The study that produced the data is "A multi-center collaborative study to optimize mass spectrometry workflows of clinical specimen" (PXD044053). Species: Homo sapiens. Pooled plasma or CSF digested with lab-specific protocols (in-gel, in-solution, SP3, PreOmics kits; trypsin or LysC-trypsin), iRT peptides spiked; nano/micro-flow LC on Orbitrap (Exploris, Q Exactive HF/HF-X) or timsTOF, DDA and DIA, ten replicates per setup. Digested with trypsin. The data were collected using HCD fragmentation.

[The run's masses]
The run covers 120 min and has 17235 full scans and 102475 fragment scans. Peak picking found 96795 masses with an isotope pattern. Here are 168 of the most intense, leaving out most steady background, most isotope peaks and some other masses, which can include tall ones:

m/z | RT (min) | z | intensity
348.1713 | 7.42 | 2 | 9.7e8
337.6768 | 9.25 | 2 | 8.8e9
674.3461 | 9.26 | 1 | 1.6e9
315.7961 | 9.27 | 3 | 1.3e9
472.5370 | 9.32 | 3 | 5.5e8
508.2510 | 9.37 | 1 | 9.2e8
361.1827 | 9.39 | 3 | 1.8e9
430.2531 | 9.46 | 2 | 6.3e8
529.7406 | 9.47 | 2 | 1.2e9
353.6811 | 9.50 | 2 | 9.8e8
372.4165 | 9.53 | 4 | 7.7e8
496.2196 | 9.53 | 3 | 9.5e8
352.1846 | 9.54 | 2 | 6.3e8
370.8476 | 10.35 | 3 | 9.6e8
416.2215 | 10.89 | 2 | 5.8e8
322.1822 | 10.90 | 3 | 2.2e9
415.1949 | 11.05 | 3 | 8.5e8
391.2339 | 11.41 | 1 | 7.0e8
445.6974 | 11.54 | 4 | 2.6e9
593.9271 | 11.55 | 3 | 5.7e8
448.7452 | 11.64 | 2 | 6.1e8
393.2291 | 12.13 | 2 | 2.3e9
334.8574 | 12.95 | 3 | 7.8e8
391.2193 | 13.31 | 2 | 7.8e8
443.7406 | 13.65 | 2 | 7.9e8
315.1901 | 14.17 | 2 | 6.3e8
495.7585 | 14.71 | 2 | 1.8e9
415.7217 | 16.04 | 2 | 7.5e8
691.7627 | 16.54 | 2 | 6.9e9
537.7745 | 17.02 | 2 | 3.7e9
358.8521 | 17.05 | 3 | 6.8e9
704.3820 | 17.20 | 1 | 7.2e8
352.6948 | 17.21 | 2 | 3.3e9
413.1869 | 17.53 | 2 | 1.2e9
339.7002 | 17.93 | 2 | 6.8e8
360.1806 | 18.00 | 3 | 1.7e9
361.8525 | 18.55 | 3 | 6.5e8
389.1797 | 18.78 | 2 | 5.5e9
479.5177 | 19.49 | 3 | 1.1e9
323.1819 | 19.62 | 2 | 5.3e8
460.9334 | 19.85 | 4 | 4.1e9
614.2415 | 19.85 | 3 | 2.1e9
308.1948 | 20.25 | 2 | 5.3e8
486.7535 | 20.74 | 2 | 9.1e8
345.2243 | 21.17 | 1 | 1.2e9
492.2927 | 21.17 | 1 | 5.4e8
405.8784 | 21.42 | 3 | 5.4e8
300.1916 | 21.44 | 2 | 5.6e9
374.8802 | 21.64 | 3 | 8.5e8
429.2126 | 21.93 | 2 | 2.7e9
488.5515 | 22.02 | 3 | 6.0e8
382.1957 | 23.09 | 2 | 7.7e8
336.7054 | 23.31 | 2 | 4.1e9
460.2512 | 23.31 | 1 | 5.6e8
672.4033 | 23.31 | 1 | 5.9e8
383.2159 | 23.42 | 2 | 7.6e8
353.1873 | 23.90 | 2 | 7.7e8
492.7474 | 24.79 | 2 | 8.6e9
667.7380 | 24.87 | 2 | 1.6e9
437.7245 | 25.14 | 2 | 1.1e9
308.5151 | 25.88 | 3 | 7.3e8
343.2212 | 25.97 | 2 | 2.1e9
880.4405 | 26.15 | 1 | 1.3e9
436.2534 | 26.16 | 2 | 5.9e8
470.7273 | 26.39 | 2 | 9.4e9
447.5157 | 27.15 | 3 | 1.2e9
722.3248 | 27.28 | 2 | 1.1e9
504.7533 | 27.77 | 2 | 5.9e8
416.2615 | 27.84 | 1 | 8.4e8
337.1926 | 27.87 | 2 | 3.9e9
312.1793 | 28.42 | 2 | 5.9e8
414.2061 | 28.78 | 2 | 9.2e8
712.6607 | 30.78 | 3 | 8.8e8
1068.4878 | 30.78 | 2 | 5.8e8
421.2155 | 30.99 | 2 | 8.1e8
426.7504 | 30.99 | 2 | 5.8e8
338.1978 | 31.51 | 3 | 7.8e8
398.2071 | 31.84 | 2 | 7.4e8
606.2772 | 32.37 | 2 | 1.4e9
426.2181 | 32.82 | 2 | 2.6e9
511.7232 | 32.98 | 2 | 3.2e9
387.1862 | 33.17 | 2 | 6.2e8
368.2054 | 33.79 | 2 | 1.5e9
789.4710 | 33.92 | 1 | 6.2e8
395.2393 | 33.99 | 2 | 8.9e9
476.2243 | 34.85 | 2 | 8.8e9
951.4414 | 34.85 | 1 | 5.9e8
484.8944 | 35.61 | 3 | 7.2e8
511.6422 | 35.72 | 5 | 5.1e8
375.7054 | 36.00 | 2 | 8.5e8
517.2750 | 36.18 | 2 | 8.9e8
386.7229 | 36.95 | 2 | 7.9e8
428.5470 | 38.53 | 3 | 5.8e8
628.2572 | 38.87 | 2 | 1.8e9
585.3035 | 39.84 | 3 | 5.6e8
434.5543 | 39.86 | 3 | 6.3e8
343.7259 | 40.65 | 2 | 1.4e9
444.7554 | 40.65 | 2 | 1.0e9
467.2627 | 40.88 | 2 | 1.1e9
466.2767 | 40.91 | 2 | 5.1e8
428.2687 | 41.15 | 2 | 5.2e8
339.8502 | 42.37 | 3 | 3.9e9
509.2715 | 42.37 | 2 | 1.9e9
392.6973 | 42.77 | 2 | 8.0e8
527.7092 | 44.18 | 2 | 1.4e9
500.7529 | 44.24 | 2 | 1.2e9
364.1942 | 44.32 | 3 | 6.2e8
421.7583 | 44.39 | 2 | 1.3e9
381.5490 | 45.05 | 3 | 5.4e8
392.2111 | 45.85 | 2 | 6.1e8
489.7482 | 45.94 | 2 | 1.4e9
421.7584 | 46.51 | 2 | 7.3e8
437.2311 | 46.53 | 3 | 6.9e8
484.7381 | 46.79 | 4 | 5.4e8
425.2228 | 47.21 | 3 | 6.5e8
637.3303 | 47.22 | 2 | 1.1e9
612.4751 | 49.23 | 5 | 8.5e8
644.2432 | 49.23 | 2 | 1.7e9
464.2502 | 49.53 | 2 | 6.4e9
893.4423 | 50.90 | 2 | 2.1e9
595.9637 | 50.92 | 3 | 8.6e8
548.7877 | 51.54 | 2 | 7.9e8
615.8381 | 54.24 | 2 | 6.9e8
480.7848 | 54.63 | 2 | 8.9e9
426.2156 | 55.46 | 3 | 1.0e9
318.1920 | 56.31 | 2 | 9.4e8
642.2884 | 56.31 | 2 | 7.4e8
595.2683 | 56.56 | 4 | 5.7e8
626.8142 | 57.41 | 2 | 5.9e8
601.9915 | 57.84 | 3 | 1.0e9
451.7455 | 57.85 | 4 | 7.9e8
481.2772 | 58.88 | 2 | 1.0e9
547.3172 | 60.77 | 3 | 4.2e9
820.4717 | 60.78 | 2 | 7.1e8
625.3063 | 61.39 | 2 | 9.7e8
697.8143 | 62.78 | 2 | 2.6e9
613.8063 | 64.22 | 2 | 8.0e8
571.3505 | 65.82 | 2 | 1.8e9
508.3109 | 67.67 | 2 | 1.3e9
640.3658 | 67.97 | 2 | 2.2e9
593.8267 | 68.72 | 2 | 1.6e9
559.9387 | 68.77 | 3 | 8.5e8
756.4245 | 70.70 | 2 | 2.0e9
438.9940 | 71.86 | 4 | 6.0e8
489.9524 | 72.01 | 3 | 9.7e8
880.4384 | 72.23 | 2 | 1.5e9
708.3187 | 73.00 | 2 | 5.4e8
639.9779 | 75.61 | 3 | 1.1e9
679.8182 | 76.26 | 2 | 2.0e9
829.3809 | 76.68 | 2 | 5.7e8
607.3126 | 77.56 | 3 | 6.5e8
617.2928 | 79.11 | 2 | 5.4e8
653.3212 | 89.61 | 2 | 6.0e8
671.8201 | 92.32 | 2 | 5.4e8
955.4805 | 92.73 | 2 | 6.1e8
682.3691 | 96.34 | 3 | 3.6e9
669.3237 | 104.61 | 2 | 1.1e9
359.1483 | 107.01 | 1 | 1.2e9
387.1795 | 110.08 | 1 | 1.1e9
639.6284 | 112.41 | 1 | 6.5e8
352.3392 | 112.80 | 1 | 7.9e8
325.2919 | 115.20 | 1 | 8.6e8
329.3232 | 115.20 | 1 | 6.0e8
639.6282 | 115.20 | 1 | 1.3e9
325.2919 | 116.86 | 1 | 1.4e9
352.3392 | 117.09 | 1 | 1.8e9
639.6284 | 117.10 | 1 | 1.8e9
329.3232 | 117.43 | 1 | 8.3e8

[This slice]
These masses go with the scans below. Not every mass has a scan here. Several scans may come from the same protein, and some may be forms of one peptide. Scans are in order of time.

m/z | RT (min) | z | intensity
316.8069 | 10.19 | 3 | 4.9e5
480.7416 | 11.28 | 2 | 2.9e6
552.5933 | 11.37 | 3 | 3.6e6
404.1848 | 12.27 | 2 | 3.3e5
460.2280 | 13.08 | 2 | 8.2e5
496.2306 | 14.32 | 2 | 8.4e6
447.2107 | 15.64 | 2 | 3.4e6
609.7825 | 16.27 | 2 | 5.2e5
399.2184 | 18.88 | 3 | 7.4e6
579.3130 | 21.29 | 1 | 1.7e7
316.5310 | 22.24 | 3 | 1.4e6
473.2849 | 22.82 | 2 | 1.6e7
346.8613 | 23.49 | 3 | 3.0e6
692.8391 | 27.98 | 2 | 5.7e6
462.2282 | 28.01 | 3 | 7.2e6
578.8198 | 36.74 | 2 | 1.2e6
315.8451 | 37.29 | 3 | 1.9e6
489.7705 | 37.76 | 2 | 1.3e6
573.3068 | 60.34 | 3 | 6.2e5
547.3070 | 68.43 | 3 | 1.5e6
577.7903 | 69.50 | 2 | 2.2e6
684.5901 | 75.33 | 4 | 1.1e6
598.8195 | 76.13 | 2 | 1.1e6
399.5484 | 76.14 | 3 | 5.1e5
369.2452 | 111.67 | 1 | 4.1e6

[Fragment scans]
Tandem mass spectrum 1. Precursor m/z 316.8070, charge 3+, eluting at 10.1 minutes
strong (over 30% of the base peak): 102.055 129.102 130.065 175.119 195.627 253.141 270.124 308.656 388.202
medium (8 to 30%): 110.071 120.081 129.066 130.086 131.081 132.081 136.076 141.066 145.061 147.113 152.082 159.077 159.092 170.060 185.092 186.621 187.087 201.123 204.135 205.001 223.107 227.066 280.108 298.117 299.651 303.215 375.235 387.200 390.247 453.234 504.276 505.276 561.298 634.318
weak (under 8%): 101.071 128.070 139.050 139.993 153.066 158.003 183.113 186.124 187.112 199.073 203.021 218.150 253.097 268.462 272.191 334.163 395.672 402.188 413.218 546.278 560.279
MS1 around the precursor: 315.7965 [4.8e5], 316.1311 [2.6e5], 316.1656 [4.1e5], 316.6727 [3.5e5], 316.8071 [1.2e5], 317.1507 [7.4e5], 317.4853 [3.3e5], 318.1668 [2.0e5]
Best match: SADDFHEK
Chance of being right: 0.90
From: Carbohydrate sulfotransferase 15 (CHST15, Q7LFX5)
Marked peaks: imm. E = 102.06, imm. H = 110.07, imm. F = 120.08, y1-H2O = 129.10, y1-NH3 = 130.09, a2 = 131.08, b2-H2O = 141.07, y1 = 147.11, b2 = 159.08, y6 2+ = 395.67, y3 = 413.22, y4 = 560.28

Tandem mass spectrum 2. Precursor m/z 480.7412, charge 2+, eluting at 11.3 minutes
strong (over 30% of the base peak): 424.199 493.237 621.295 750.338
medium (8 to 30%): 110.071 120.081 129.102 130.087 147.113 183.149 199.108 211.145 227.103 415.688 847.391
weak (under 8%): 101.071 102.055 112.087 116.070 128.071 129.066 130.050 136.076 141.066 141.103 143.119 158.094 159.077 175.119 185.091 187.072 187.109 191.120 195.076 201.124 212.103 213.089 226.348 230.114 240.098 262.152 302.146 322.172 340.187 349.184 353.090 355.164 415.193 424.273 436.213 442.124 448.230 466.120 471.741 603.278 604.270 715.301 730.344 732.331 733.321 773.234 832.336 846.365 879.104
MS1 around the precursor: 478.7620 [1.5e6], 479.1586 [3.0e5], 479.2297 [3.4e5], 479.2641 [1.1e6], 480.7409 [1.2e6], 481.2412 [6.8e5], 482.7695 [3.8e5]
Best match: LPEQGSSSR
Chance of being right: 0.99
From: Receptor-type tyrosine-protein phosphatase-like N (PTPRN, Q16849)
Marked peaks: imm. Q = 101.07, imm. E = 102.06, imm. R-NH3 = 112.09, y1-NH3 = 158.09, y1 = 175.12, a2 = 183.15, internal-PE-CO = 199.11, b2 = 211.15, internal-PE = 227.10, y2 = 262.15, y6-H2O 2+ = 302.15, b3 = 340.19, y3 = 349.18, internal-PEQ = 355.16, y8-H2O 2+ = 415.19, y8-NH3 2+ = 415.69, y8 2+ = 424.20, y4 = 436.21, parent-H2O 2+ = 471.74, y5 = 493.24, y6-NH3 = 604.27, y6 = 621.30, y7-H2O = 732.33, y7 = 750.34, y8 = 847.39

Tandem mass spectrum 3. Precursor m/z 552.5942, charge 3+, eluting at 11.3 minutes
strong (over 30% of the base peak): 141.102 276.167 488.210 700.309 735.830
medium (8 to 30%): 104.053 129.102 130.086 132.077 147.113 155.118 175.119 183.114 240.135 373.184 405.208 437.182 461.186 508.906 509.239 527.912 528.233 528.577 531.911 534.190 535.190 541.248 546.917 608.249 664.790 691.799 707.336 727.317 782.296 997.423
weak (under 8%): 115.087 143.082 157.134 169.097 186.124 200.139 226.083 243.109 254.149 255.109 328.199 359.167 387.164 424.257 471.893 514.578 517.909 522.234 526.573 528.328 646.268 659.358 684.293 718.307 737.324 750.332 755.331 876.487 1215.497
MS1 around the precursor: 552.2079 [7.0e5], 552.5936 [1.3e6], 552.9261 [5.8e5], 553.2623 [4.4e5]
Best match: IIPGFMC[+57.0215]QGGD[+57.0215]FTR
Chance of being right: 0.35
From: Peptidyl-prolyl cis-trans isomerase A (PPIA, P62937) (or a close relative), if the peptide is right
Marked peaks: imm. M = 104.05, y1 = 175.12, y2 = 276.17, parent-NH3 3+ = 546.92, b6 = 659.36, y8 = 997.42

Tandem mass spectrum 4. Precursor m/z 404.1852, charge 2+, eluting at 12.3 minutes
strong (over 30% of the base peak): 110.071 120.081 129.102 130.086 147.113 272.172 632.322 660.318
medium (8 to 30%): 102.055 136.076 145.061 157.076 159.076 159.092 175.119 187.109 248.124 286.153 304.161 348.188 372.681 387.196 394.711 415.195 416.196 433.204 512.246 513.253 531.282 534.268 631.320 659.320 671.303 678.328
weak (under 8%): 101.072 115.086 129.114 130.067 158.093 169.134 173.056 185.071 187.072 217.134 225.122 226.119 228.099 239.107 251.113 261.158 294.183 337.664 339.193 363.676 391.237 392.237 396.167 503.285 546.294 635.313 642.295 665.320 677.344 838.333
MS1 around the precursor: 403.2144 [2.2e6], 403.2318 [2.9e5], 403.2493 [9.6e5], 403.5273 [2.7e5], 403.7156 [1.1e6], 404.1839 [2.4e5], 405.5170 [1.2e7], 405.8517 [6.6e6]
Best match: DGTWSNK
Chance of being right: 0.85
From: Mannan-binding lectin serine protease 1 (MASP1, P48740)
Marked peaks: y1-H2O = 129.10, y1-NH3 = 130.09, a2 = 145.06, y1 = 147.11, imm. W = 159.09, b2 = 173.06, y2 = 261.16, y6-H2O 2+ = 337.66, y3 = 348.19, y4 = 534.27, y5 = 635.31

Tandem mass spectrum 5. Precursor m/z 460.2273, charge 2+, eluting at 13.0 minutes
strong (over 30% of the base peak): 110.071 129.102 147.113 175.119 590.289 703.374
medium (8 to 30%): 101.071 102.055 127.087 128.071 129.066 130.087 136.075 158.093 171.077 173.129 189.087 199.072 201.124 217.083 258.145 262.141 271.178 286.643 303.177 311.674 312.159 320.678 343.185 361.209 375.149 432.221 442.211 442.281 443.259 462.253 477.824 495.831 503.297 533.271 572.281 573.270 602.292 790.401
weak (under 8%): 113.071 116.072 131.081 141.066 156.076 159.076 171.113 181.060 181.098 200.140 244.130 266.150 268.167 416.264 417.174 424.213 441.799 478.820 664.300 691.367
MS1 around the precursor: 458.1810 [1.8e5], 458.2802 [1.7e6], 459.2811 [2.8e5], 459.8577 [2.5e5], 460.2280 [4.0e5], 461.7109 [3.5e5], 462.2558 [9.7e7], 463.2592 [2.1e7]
Best match: ESLGTEQR
Chance of being right: 0.99
From: Fibroblast growth factor receptor 3 (FGFR3, P22607)
Marked peaks: imm. Q = 101.07, a1 = 102.06, internal-GT-CO = 131.08, internal-GT-H2O = 141.07, y1-NH3 = 158.09, internal-GT = 159.08, internal-LG = 171.11, internal-SL-CO = 173.13, y1 = 175.12, a2 = 189.09, b2-H2O = 199.07, internal-SL = 201.12, b2 = 217.08, internal-SLG = 258.15, y5-H2O 2+ = 286.64, y2 = 303.18, b3-H2O = 312.16, y6-H2O 2+ = 343.19, y3 = 432.22, y4 = 533.27, y5-H2O = 572.28, y5-NH3 = 573.27, y5 = 590.29, y6 = 703.37, y7 = 790.40

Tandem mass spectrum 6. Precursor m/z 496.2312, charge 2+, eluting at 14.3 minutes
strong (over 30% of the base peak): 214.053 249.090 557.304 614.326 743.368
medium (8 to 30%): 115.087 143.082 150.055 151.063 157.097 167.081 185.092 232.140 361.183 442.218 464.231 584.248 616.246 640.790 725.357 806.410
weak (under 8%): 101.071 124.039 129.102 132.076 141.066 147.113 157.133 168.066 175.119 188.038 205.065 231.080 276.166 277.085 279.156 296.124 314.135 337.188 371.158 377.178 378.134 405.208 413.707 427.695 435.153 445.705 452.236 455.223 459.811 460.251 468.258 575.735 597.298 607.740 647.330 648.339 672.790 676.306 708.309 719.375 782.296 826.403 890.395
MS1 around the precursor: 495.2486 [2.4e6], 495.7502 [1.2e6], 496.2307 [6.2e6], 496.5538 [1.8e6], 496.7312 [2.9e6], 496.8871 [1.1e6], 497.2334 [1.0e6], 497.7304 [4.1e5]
Best match: TM[+15.9949]EGPVEGR
Chance of being right: 0.99
From: Receptor-type tyrosine-protein phosphatase-like N (PTPRN, Q16849)
Marked peaks: y1 = 175.12, b2-CH4SO = 185.09, b2-H2O = 231.08, y2 = 232.14, b2 = 249.09, internal-M[+15.9949]E = 277.09, y5 2+ = 279.16, b3-CH4SO = 314.14, y3 = 361.18, b4-CH4SO = 371.16, b3 = 378.13, y8-CH4SO 2+ = 413.71, b4 = 435.15, y8 2+ = 445.71, y4 = 460.25, parent-CH4SO 2+ = 464.23, y5 = 557.30, y6-NH3 = 597.30, y6 = 614.33, y7-H2O = 725.36, y7 = 743.37, y8-CH4SO = 826.40, y8 = 890.40

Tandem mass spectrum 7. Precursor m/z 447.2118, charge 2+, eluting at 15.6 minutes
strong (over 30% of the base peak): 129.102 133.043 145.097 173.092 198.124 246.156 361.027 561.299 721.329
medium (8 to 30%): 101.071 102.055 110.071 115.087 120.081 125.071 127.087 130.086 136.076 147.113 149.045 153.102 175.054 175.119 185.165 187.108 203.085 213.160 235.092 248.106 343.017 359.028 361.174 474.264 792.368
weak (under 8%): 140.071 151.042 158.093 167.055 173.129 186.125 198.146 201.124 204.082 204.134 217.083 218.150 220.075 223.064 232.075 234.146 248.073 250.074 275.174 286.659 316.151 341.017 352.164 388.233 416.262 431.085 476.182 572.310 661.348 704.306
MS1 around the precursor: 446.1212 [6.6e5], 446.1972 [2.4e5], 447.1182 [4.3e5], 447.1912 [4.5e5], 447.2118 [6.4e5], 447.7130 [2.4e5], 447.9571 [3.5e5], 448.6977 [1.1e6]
Best match: TAC[+57.0215]SLDAR
Chance of being right: 0.99
From: NELL2-interacting cell ontogeny regulator 1 (NICOL1, Q5BLP8)
Marked peaks: imm. C(cam) = 133.04, a2 = 145.10, y1-NH3 = 158.09, b2 = 173.09, y1 = 175.12, y2 = 246.16, internal-SLD = 316.15, y6-H2O 2+ = 352.16, y4 = 474.26, internal-C[+57.0215]SLD = 476.18, y5 = 561.30, y6-NH3 = 704.31, y6 = 721.33, y7 = 792.37

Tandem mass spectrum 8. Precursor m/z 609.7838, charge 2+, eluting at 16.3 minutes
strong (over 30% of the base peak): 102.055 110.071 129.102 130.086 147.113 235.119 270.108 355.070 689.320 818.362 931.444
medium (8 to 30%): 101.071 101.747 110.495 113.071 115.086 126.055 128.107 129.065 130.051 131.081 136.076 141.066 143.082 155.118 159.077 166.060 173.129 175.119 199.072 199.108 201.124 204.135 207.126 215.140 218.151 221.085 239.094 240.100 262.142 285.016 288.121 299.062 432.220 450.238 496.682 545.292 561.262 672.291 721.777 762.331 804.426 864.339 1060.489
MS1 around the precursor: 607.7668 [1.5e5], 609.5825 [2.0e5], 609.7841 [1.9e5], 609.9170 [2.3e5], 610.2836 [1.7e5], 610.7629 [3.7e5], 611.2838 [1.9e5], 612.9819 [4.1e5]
Best match: ASELEQEQER
Chance of being right: 0.99
From: Calcitonin (CALCA, P01258)
Marked peaks: imm. Q = 101.07, imm. E = 102.06, a2 = 131.08, b2-H2O = 141.07, b2 = 159.08, y1 = 175.12, b3-H2O = 270.11, b3 = 288.12, y3 = 432.22, y4 = 561.26, y5-NH3 = 672.29, y5 = 689.32, y6 = 818.36, y7 = 931.44, y8 = 1060.49

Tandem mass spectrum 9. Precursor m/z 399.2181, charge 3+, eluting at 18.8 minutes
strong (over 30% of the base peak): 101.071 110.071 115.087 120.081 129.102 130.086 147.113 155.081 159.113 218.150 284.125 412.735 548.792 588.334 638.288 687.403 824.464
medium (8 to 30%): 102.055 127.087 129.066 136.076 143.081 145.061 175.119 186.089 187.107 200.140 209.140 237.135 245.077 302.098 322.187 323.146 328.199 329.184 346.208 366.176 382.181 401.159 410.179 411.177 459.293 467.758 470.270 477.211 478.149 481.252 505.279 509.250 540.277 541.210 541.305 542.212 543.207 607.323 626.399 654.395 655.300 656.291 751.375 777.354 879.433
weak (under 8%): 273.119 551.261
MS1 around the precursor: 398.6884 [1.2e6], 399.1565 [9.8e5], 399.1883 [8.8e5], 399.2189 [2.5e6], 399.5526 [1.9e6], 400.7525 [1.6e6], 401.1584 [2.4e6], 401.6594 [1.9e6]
Best match: VSGQHVEIQAK
Chance of being right: 0.99
From: Repulsive guidance molecule A (RGMA, Q96B86)
Marked peaks: imm. Q = 101.07, imm. E = 102.06, imm. H = 110.07, y1-H2O = 129.10, y1-NH3 = 130.09, internal-SG = 145.06, y1 = 147.11, a2 = 159.11, internal-GQ = 186.09, b2 = 187.11, y2-H2O = 200.14, internal-HV-CO = 209.14, y2 = 218.15, internal-HV = 237.14, internal-SGQ = 273.12, internal-GQH = 323.15, y3-H2O = 328.20, y3-NH3 = 329.18, y3 = 346.21, internal-HVE = 366.18, internal-SGQH = 410.18, y7 2+ = 412.74, y4 = 459.29, y8-H2O 2+ = 467.76, a5 = 481.25, y9 2+ = 505.28, b5 = 509.25, y10-NH3 2+ = 540.28, y10 2+ = 548.79, y5 = 588.33, y6 = 687.40, y7 = 824.46

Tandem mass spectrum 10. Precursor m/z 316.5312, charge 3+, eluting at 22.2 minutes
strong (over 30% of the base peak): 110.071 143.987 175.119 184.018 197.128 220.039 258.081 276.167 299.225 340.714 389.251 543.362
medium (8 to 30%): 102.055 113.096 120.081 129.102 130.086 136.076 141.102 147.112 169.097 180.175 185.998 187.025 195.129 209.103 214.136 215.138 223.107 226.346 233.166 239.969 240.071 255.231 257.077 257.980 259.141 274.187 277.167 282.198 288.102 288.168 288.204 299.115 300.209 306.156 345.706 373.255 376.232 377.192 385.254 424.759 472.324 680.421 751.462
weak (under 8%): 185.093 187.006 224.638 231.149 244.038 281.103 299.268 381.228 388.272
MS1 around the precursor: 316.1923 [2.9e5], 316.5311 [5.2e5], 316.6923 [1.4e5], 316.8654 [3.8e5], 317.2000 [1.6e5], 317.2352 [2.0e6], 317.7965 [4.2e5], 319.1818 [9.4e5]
Best match: VPAHAVVVR
Chance of being right: 0.99
From: Melanotransferrin (MELTF, P08582)
Marked peaks: imm. H = 110.07, y1 = 175.12, b2 = 197.13, y2 = 274.19, b6 2+ = 288.17, internal-PAH = 306.16, y6 2+ = 340.71, y3 = 373.26, y7 2+ = 376.23, internal-PAHA = 377.19, y8 2+ = 424.76, y4 = 472.32, y5 = 543.36, y6 = 680.42, y7 = 751.46

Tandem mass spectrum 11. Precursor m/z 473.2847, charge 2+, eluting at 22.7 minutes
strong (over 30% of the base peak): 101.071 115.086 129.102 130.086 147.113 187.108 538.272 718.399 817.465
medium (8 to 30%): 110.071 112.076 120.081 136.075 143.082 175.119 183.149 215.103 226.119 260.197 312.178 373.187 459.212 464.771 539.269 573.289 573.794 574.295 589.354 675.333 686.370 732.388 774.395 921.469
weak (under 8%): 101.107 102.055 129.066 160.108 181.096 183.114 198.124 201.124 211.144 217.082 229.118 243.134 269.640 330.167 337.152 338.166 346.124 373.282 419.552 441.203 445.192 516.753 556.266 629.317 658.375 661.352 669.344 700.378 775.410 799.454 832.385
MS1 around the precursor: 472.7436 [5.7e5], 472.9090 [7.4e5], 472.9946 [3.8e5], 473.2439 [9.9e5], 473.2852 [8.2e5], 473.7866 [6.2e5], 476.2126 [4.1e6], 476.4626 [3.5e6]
Best match: KVESELIK
Chance of being right: 0.99
From: Vitamin K-dependent protein S (PROS1, P07225) (or a close relative)
Marked peaks: a1 = 101.11, imm. E = 102.06, y1-H2O = 129.10, y1-NH3 = 130.09, y1 = 147.11, b2-NH3 = 211.14, y2 = 260.20, internal-SEL = 330.17, internal-ESE = 346.12, y3 = 373.28, internal-VESE = 445.19, internal-ESEL = 459.21, parent-NH3 2+ = 464.77, b5-NH3 = 556.27, b5 = 573.29, y5 = 589.35, a6 = 658.38, b6-NH3 = 669.34, b6 = 686.37, y6 = 718.40, b7 = 799.45, y7 = 817.47

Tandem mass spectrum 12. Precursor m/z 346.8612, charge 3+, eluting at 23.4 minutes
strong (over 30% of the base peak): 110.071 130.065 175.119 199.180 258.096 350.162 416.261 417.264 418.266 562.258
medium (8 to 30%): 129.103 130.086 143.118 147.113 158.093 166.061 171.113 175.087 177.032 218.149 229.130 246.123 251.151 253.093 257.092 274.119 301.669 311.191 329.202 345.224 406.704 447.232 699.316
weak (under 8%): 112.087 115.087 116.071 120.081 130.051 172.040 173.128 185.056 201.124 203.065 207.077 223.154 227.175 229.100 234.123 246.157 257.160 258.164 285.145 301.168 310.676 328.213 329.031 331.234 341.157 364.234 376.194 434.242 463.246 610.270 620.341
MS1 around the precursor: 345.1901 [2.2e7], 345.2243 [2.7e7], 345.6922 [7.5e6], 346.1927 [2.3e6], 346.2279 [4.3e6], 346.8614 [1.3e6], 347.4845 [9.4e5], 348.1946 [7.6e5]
Best match: LIIHDANSR
Chance of being right: 0.99
From: Sacsin (SACS, Q9NZJ4)
Marked peaks: imm. H = 110.07, imm. R-NH3 = 112.09, y1-NH3 = 158.09, y1 = 175.12, a2 = 199.18, b2 = 227.18, y6-H2O 2+ = 341.16, y6 2+ = 350.16, internal-IIH = 364.23, y3 = 376.19, y7 2+ = 406.70, y4 = 447.23, y8 2+ = 463.25, y5 = 562.26, y6 = 699.32

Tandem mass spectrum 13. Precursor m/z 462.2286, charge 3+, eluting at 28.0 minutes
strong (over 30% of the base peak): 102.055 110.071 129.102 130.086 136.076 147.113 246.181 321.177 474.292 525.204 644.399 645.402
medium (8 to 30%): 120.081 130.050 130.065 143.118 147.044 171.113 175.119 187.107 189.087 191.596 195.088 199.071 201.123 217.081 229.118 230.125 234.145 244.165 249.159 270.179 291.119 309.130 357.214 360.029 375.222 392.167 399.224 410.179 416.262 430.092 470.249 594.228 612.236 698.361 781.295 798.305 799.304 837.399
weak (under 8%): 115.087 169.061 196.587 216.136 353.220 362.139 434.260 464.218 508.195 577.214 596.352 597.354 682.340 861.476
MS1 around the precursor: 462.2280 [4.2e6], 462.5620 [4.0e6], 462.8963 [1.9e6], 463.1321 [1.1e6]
Best match: HGNTDSEGIVEVK
Chance of being right: 0.99
From: Complement factor I (CFI, P05156)
Marked peaks: imm. E = 102.06, imm. H = 110.07, y1-H2O = 129.10, y1-NH3 = 130.09, y1 = 147.11, b2 = 195.09, b4-H2O 2+ = 196.59, y2 = 246.18, internal-GIV = 270.18, b3-H2O = 291.12, b3 = 309.13, y3-H2O = 357.21, b7-H2O 2+ = 362.14, y3 = 375.22, b4-H2O = 392.17, internal-EGIV = 399.22, b4 = 410.18, y4 = 474.29, b5 = 525.20, b6-H2O = 594.23, b6 = 612.24, y6 = 644.40, b8 = 798.31

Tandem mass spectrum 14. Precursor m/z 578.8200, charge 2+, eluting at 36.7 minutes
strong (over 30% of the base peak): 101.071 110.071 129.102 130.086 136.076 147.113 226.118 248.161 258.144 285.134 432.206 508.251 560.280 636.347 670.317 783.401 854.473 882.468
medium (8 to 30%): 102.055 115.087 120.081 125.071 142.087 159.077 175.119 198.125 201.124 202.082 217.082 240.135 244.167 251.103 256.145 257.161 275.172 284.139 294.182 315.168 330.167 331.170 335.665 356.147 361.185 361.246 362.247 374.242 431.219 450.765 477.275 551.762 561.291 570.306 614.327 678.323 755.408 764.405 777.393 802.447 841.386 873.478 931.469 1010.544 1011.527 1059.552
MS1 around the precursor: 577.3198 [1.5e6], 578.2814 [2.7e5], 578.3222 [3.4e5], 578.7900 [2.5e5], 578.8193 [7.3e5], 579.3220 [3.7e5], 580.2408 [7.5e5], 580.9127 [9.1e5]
Best match: [+42.0106]-VDREQLVQK
Chance of being right: 0.90
From: 14-3-3 protein gamma (YWHAG, P61981)
Marked peaks: imm. Q = 101.07, imm. E = 102.06, y1-H2O = 129.10, y1-NH3 = 130.09, b1 = 142.09, y1 = 147.11, y4 2+ = 244.17, y2-H2O = 257.16, y2-NH3 = 258.14, y2 = 275.17, b5 2+ = 335.67, y3 = 374.24, y7 2+ = 450.77, parent-NH3 2+ = 570.31, b5 = 670.32, a6 = 755.41, b6 = 783.40, a7 = 854.47, b7 = 882.47, b8 = 1010.54

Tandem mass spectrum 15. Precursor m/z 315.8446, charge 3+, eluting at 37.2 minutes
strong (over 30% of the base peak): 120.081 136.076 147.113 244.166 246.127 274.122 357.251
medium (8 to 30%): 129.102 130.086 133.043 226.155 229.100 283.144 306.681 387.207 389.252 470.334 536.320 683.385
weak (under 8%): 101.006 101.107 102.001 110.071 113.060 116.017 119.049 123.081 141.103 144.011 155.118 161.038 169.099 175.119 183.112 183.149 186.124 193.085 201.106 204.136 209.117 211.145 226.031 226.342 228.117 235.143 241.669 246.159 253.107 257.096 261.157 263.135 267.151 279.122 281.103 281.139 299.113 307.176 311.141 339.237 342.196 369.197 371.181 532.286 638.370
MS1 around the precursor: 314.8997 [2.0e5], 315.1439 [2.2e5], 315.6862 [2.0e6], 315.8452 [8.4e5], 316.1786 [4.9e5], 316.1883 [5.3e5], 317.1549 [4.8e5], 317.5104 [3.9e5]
Best match: VYFFK[+57.0215]GK
Chance of being right: 0.75
From: Vitronectin (VTN, P04004) (or a close relative), if the peptide is right
Marked peaks: imm. K = 101.11, imm. F = 120.08, y1-H2O = 129.10, y1-NH3 = 130.09, imm. Y = 136.08, y1 = 147.11, y2-H2O = 186.12, y2 = 204.14, a2 = 235.14, b2 = 263.14, y5 2+ = 342.20, y3 = 389.25, y4 = 536.32, y5 = 683.39

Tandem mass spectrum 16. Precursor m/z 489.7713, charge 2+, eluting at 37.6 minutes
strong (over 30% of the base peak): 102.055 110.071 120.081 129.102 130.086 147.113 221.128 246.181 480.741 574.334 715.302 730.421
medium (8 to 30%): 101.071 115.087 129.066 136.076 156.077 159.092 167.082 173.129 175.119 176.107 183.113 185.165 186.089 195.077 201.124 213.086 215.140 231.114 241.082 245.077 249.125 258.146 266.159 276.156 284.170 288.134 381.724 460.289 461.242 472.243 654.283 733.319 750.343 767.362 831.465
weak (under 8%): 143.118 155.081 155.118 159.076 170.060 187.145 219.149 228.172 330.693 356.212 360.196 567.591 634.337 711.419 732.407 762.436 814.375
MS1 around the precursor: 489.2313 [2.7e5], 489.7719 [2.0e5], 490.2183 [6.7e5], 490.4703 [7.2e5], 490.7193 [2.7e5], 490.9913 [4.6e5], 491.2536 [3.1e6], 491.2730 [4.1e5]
Best match: FTGVITQGR
Chance of being right: 0.90
From: Adipocyte enhancer-binding protein 1 (AEBP1, Q8IUX7) (or a close relative)
Marked peaks: imm. Q = 101.07, imm. F = 120.08, y1 = 175.12, a2 = 221.13, b2-H2O = 231.11, b2 = 249.13, internal-TGV = 258.15, b3-H2O = 288.13, y3 = 360.20, y4 = 461.24, y5 = 574.33, y7 = 730.42, y8 = 831.47

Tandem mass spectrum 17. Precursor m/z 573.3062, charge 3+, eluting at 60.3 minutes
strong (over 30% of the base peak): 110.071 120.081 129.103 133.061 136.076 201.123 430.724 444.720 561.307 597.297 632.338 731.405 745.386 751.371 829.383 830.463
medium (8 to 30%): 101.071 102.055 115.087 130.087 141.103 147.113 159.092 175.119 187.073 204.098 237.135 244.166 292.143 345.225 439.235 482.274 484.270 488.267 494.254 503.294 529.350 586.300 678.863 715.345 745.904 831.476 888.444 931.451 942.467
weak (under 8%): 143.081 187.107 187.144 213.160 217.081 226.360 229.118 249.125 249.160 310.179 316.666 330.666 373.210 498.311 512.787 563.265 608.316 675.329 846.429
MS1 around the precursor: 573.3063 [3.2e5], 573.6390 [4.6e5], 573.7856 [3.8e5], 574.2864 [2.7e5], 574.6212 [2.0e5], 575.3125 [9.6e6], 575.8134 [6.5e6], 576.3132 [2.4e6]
Best match: DLPRDPGHVVEQLSR
Chance of being right: 0.99
From: Neuronal pentraxin-2 (NPTX2, P47972)
Marked peaks: imm. Q = 101.07, imm. E = 102.06, imm. H = 110.07, y1 = 175.12, a2 = 201.12, b2 = 229.12, internal-HV = 237.14, internal-PGH = 292.14, y5 2+ = 316.67, b8 2+ = 444.72, b4 = 482.27, y8 2+ = 484.27, b9 2+ = 494.25, y4 = 503.29, y9 2+ = 512.79, y10 2+ = 561.31, b5 = 597.30, b11 2+ = 608.32, y5 = 632.34, y6 = 731.41, y13 2+ = 745.39, b7 = 751.37, y7 = 830.46, b8 = 888.44

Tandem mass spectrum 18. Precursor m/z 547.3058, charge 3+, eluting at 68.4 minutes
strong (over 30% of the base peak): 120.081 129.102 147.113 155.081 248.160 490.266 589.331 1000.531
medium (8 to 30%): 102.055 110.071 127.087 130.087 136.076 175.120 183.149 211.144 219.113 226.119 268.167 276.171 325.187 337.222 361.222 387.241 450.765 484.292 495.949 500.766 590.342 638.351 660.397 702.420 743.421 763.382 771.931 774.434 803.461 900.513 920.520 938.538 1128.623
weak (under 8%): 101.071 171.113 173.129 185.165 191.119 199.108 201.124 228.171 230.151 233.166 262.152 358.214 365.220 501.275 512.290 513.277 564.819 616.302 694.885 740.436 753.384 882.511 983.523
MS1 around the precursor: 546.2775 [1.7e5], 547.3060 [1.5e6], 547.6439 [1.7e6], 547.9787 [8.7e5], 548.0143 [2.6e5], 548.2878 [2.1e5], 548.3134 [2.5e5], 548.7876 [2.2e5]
Best match: PGPLFKPENGLLETK
Chance of being right: 0.99
From: Vitamin K-dependent protein S (PROS1, P07225)
Marked peaks: imm. E = 102.06, imm. F = 120.08, a2 = 127.09, y1-H2O = 129.10, y1-NH3 = 130.09, y1 = 147.11, b2 = 155.08, internal-GL = 171.11, internal-PL-CO = 183.15, internal-PL = 211.14, y2-H2O = 230.15, y2 = 248.16, internal-GPL = 268.17, internal-FK = 276.17, a4 = 337.22, internal-PLF = 358.21, b4 = 365.22, a5 = 484.29, y13 3+ = 495.95, y9 2+ = 500.77, b5 = 512.29, y10 2+ = 564.82, y11 2+ = 638.35, y6 = 660.40, y12 2+ = 694.89, y13 2+ = 743.42, y14 2+ = 771.93, y7 = 774.43, y9 = 1000.53, y10 = 1128.62

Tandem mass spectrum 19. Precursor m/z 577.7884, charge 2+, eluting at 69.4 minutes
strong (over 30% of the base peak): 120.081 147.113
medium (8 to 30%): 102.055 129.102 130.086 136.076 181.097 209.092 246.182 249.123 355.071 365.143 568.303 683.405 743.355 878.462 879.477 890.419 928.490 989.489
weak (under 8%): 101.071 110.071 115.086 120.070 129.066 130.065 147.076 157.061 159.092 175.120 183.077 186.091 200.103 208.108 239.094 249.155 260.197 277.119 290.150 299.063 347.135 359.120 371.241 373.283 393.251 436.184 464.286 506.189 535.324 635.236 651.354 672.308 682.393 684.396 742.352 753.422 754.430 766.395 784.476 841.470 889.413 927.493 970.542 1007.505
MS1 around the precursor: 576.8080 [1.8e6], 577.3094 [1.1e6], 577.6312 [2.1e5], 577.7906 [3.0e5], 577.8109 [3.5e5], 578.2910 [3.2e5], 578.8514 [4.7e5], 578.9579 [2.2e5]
Best match: FEDENFILK
Chance of being right: 0.99
From: Peptidyl-prolyl cis-trans isomerase A (PPIA, P62937)
Marked peaks: imm. E = 102.06, imm. F = 120.08, y1-H2O = 129.10, y1-NH3 = 130.09, y1 = 147.11, a2 = 249.12, y2 = 260.20, b2 = 277.12, internal-DEN = 359.12, y3 = 373.28, internal-DENF = 506.19, b5 = 635.24, y7 = 878.46, y8-H2O = 989.49, y8 = 1007.51
Looks chimeric with: QPSSAFAAFVK/2 at m/z 576.81, with y2 = 246.18, y3 = 393.25, y4 = 464.29, y5 = 535.32, y6 = 682.39, y9 = 927.49

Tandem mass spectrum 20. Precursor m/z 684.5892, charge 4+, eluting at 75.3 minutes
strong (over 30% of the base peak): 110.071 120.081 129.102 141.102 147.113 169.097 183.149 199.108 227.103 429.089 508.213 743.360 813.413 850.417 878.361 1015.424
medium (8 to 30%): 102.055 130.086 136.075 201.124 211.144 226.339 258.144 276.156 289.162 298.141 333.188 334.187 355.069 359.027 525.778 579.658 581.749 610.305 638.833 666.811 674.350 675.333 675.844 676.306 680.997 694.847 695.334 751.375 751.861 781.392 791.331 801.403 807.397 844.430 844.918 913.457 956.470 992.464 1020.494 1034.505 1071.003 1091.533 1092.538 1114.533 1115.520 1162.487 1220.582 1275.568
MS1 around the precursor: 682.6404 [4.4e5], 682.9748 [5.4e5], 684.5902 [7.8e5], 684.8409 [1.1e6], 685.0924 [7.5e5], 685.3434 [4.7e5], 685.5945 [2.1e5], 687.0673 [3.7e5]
Best match: APEPISTQSHSVLILFHSDNSGENR
Chance of being right: 0.99
From: Mannan-binding lectin serine protease 1 (MASP1, P48740)
Marked peaks: imm. E = 102.06, imm. H = 110.07, imm. F = 120.08, a2 = 141.10, b2 = 169.10, internal-PI-CO = 183.15, internal-PE-CO = 199.11, internal-IS = 201.12, internal-PI = 211.14, internal-PE = 227.10, y2 = 289.16, b3 = 298.14, y9 2+ = 508.21, y10 2+ = 581.75, y22 4+ = 610.31, b13 2+ = 674.35, y6 = 676.31, y20 3+ = 743.36, y13 2+ = 751.38, y7 = 791.33, b8-NH3 = 807.40, y22 3+ = 813.41, y15 2+ = 844.43, y8 = 878.36, y17 2+ = 956.47, y9 = 1015.42, y18 2+ = 1020.49, y20 2+ = 1114.53, y10 = 1162.49, y11 = 1275.57

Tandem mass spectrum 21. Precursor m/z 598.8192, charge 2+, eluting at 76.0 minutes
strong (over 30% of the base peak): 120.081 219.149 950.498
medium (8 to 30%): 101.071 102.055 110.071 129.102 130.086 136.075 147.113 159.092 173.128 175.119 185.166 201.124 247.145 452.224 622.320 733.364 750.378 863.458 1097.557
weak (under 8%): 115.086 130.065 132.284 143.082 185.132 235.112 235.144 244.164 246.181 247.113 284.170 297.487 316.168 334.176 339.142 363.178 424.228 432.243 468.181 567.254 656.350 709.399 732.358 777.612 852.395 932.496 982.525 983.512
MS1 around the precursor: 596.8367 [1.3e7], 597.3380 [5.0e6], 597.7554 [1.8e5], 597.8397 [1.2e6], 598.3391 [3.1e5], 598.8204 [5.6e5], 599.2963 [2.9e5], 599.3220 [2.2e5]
Best match: VFSLQW[+3.9949]GEVK
Chance of being right: 0.90
From: Complement factor I (CFI, P05156)
Marked peaks: imm. Q = 101.07, imm. E = 102.06, imm. F = 120.08, y1-H2O = 129.10, y1-NH3 = 130.09, y1 = 147.11, imm. W = 159.09, internal-SL-CO = 173.13, internal-SL = 201.12, a2 = 219.15, y2 = 246.18, b2 = 247.15, b3-H2O = 316.17, b3 = 334.18, y4 = 432.24, y5 = 622.32, y6 = 750.38, y7 = 863.46, y8 = 950.50, y9 = 1097.56

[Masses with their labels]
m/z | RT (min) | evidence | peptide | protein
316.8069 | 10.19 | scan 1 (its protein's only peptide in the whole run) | SADDFHEK | CHST15 (rests on one peptide)
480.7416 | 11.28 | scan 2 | LPEQGSSSR | PTPRN
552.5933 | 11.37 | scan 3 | IIPGFMC[+57.0215]QGGD[+57.0215]FTR (only a guess) | PPIA (or a close relative), if the peptide is right
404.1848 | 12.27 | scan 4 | DGTWSNK | MASP1
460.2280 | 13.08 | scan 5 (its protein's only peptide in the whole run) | ESLGTEQR | FGFR3 (rests on one peptide)
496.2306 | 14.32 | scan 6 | TM[+15.9949]EGPVEGR | PTPRN
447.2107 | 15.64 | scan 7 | TAC[+57.0215]SLDAR | NICOL1
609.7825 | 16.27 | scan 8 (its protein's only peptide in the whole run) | ASELEQEQER | CALCA (rests on one peptide)
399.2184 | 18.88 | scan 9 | VSGQHVEIQAK | RGMA
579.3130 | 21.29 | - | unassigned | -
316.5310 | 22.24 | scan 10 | VPAHAVVVR | MELTF
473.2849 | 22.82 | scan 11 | KVESELIK | PROS1 (or a close relative)
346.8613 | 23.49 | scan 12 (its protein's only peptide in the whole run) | LIIHDANSR | SACS (rests on one peptide)
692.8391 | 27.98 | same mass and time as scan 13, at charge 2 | HGNTDSEGIVEVK | CFI
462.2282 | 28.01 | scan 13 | HGNTDSEGIVEVK | CFI
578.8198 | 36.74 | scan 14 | [+42.0106]-VDREQLVQK | YWHAG
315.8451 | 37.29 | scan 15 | VYFFK[+57.0215]GK (uncertain) | VTN (or a close relative), if the peptide is right
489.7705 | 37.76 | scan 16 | FTGVITQGR | AEBP1 (or a close relative)
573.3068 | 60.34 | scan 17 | DLPRDPGHVVEQLSR | NPTX2
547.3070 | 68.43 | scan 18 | PGPLFKPENGLLETK | PROS1
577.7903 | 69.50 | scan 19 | FEDENFILK | PPIA
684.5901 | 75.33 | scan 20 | APEPISTQSHSVLILFHSDNSGENR | MASP1
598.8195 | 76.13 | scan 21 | VFSLQW[+3.9949]GEVK | CFI
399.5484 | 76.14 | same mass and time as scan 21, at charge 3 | VFSLQW[+3.9949]GEVK | CFI
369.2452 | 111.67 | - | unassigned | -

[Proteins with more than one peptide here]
- Scans 2 and 6: 2 peptides of Receptor-type tyrosine-protein phosphatase-like N (PTPRN, Q16849). These scans cover residues 296-304 and 388-396 of its 979 residues.
- Scans 4 and 20: 2 peptides of Mannan-binding lectin serine protease 1 (MASP1, P48740). These scans cover residues 264-288 and 352-358 of its 699 residues.
- Scans 11 and 18: 2 peptides of Vitamin K-dependent protein S (PROS1, P07225). These scans cover residues 410-424 and 433-440 of its 676 residues. 1 of the peptides could also come from a close relative.
- Scans 13 and 21: 2 peptides of Complement factor I (CFI, P05156). These scans cover residues 118-130 and 481-490 of its 583 residues.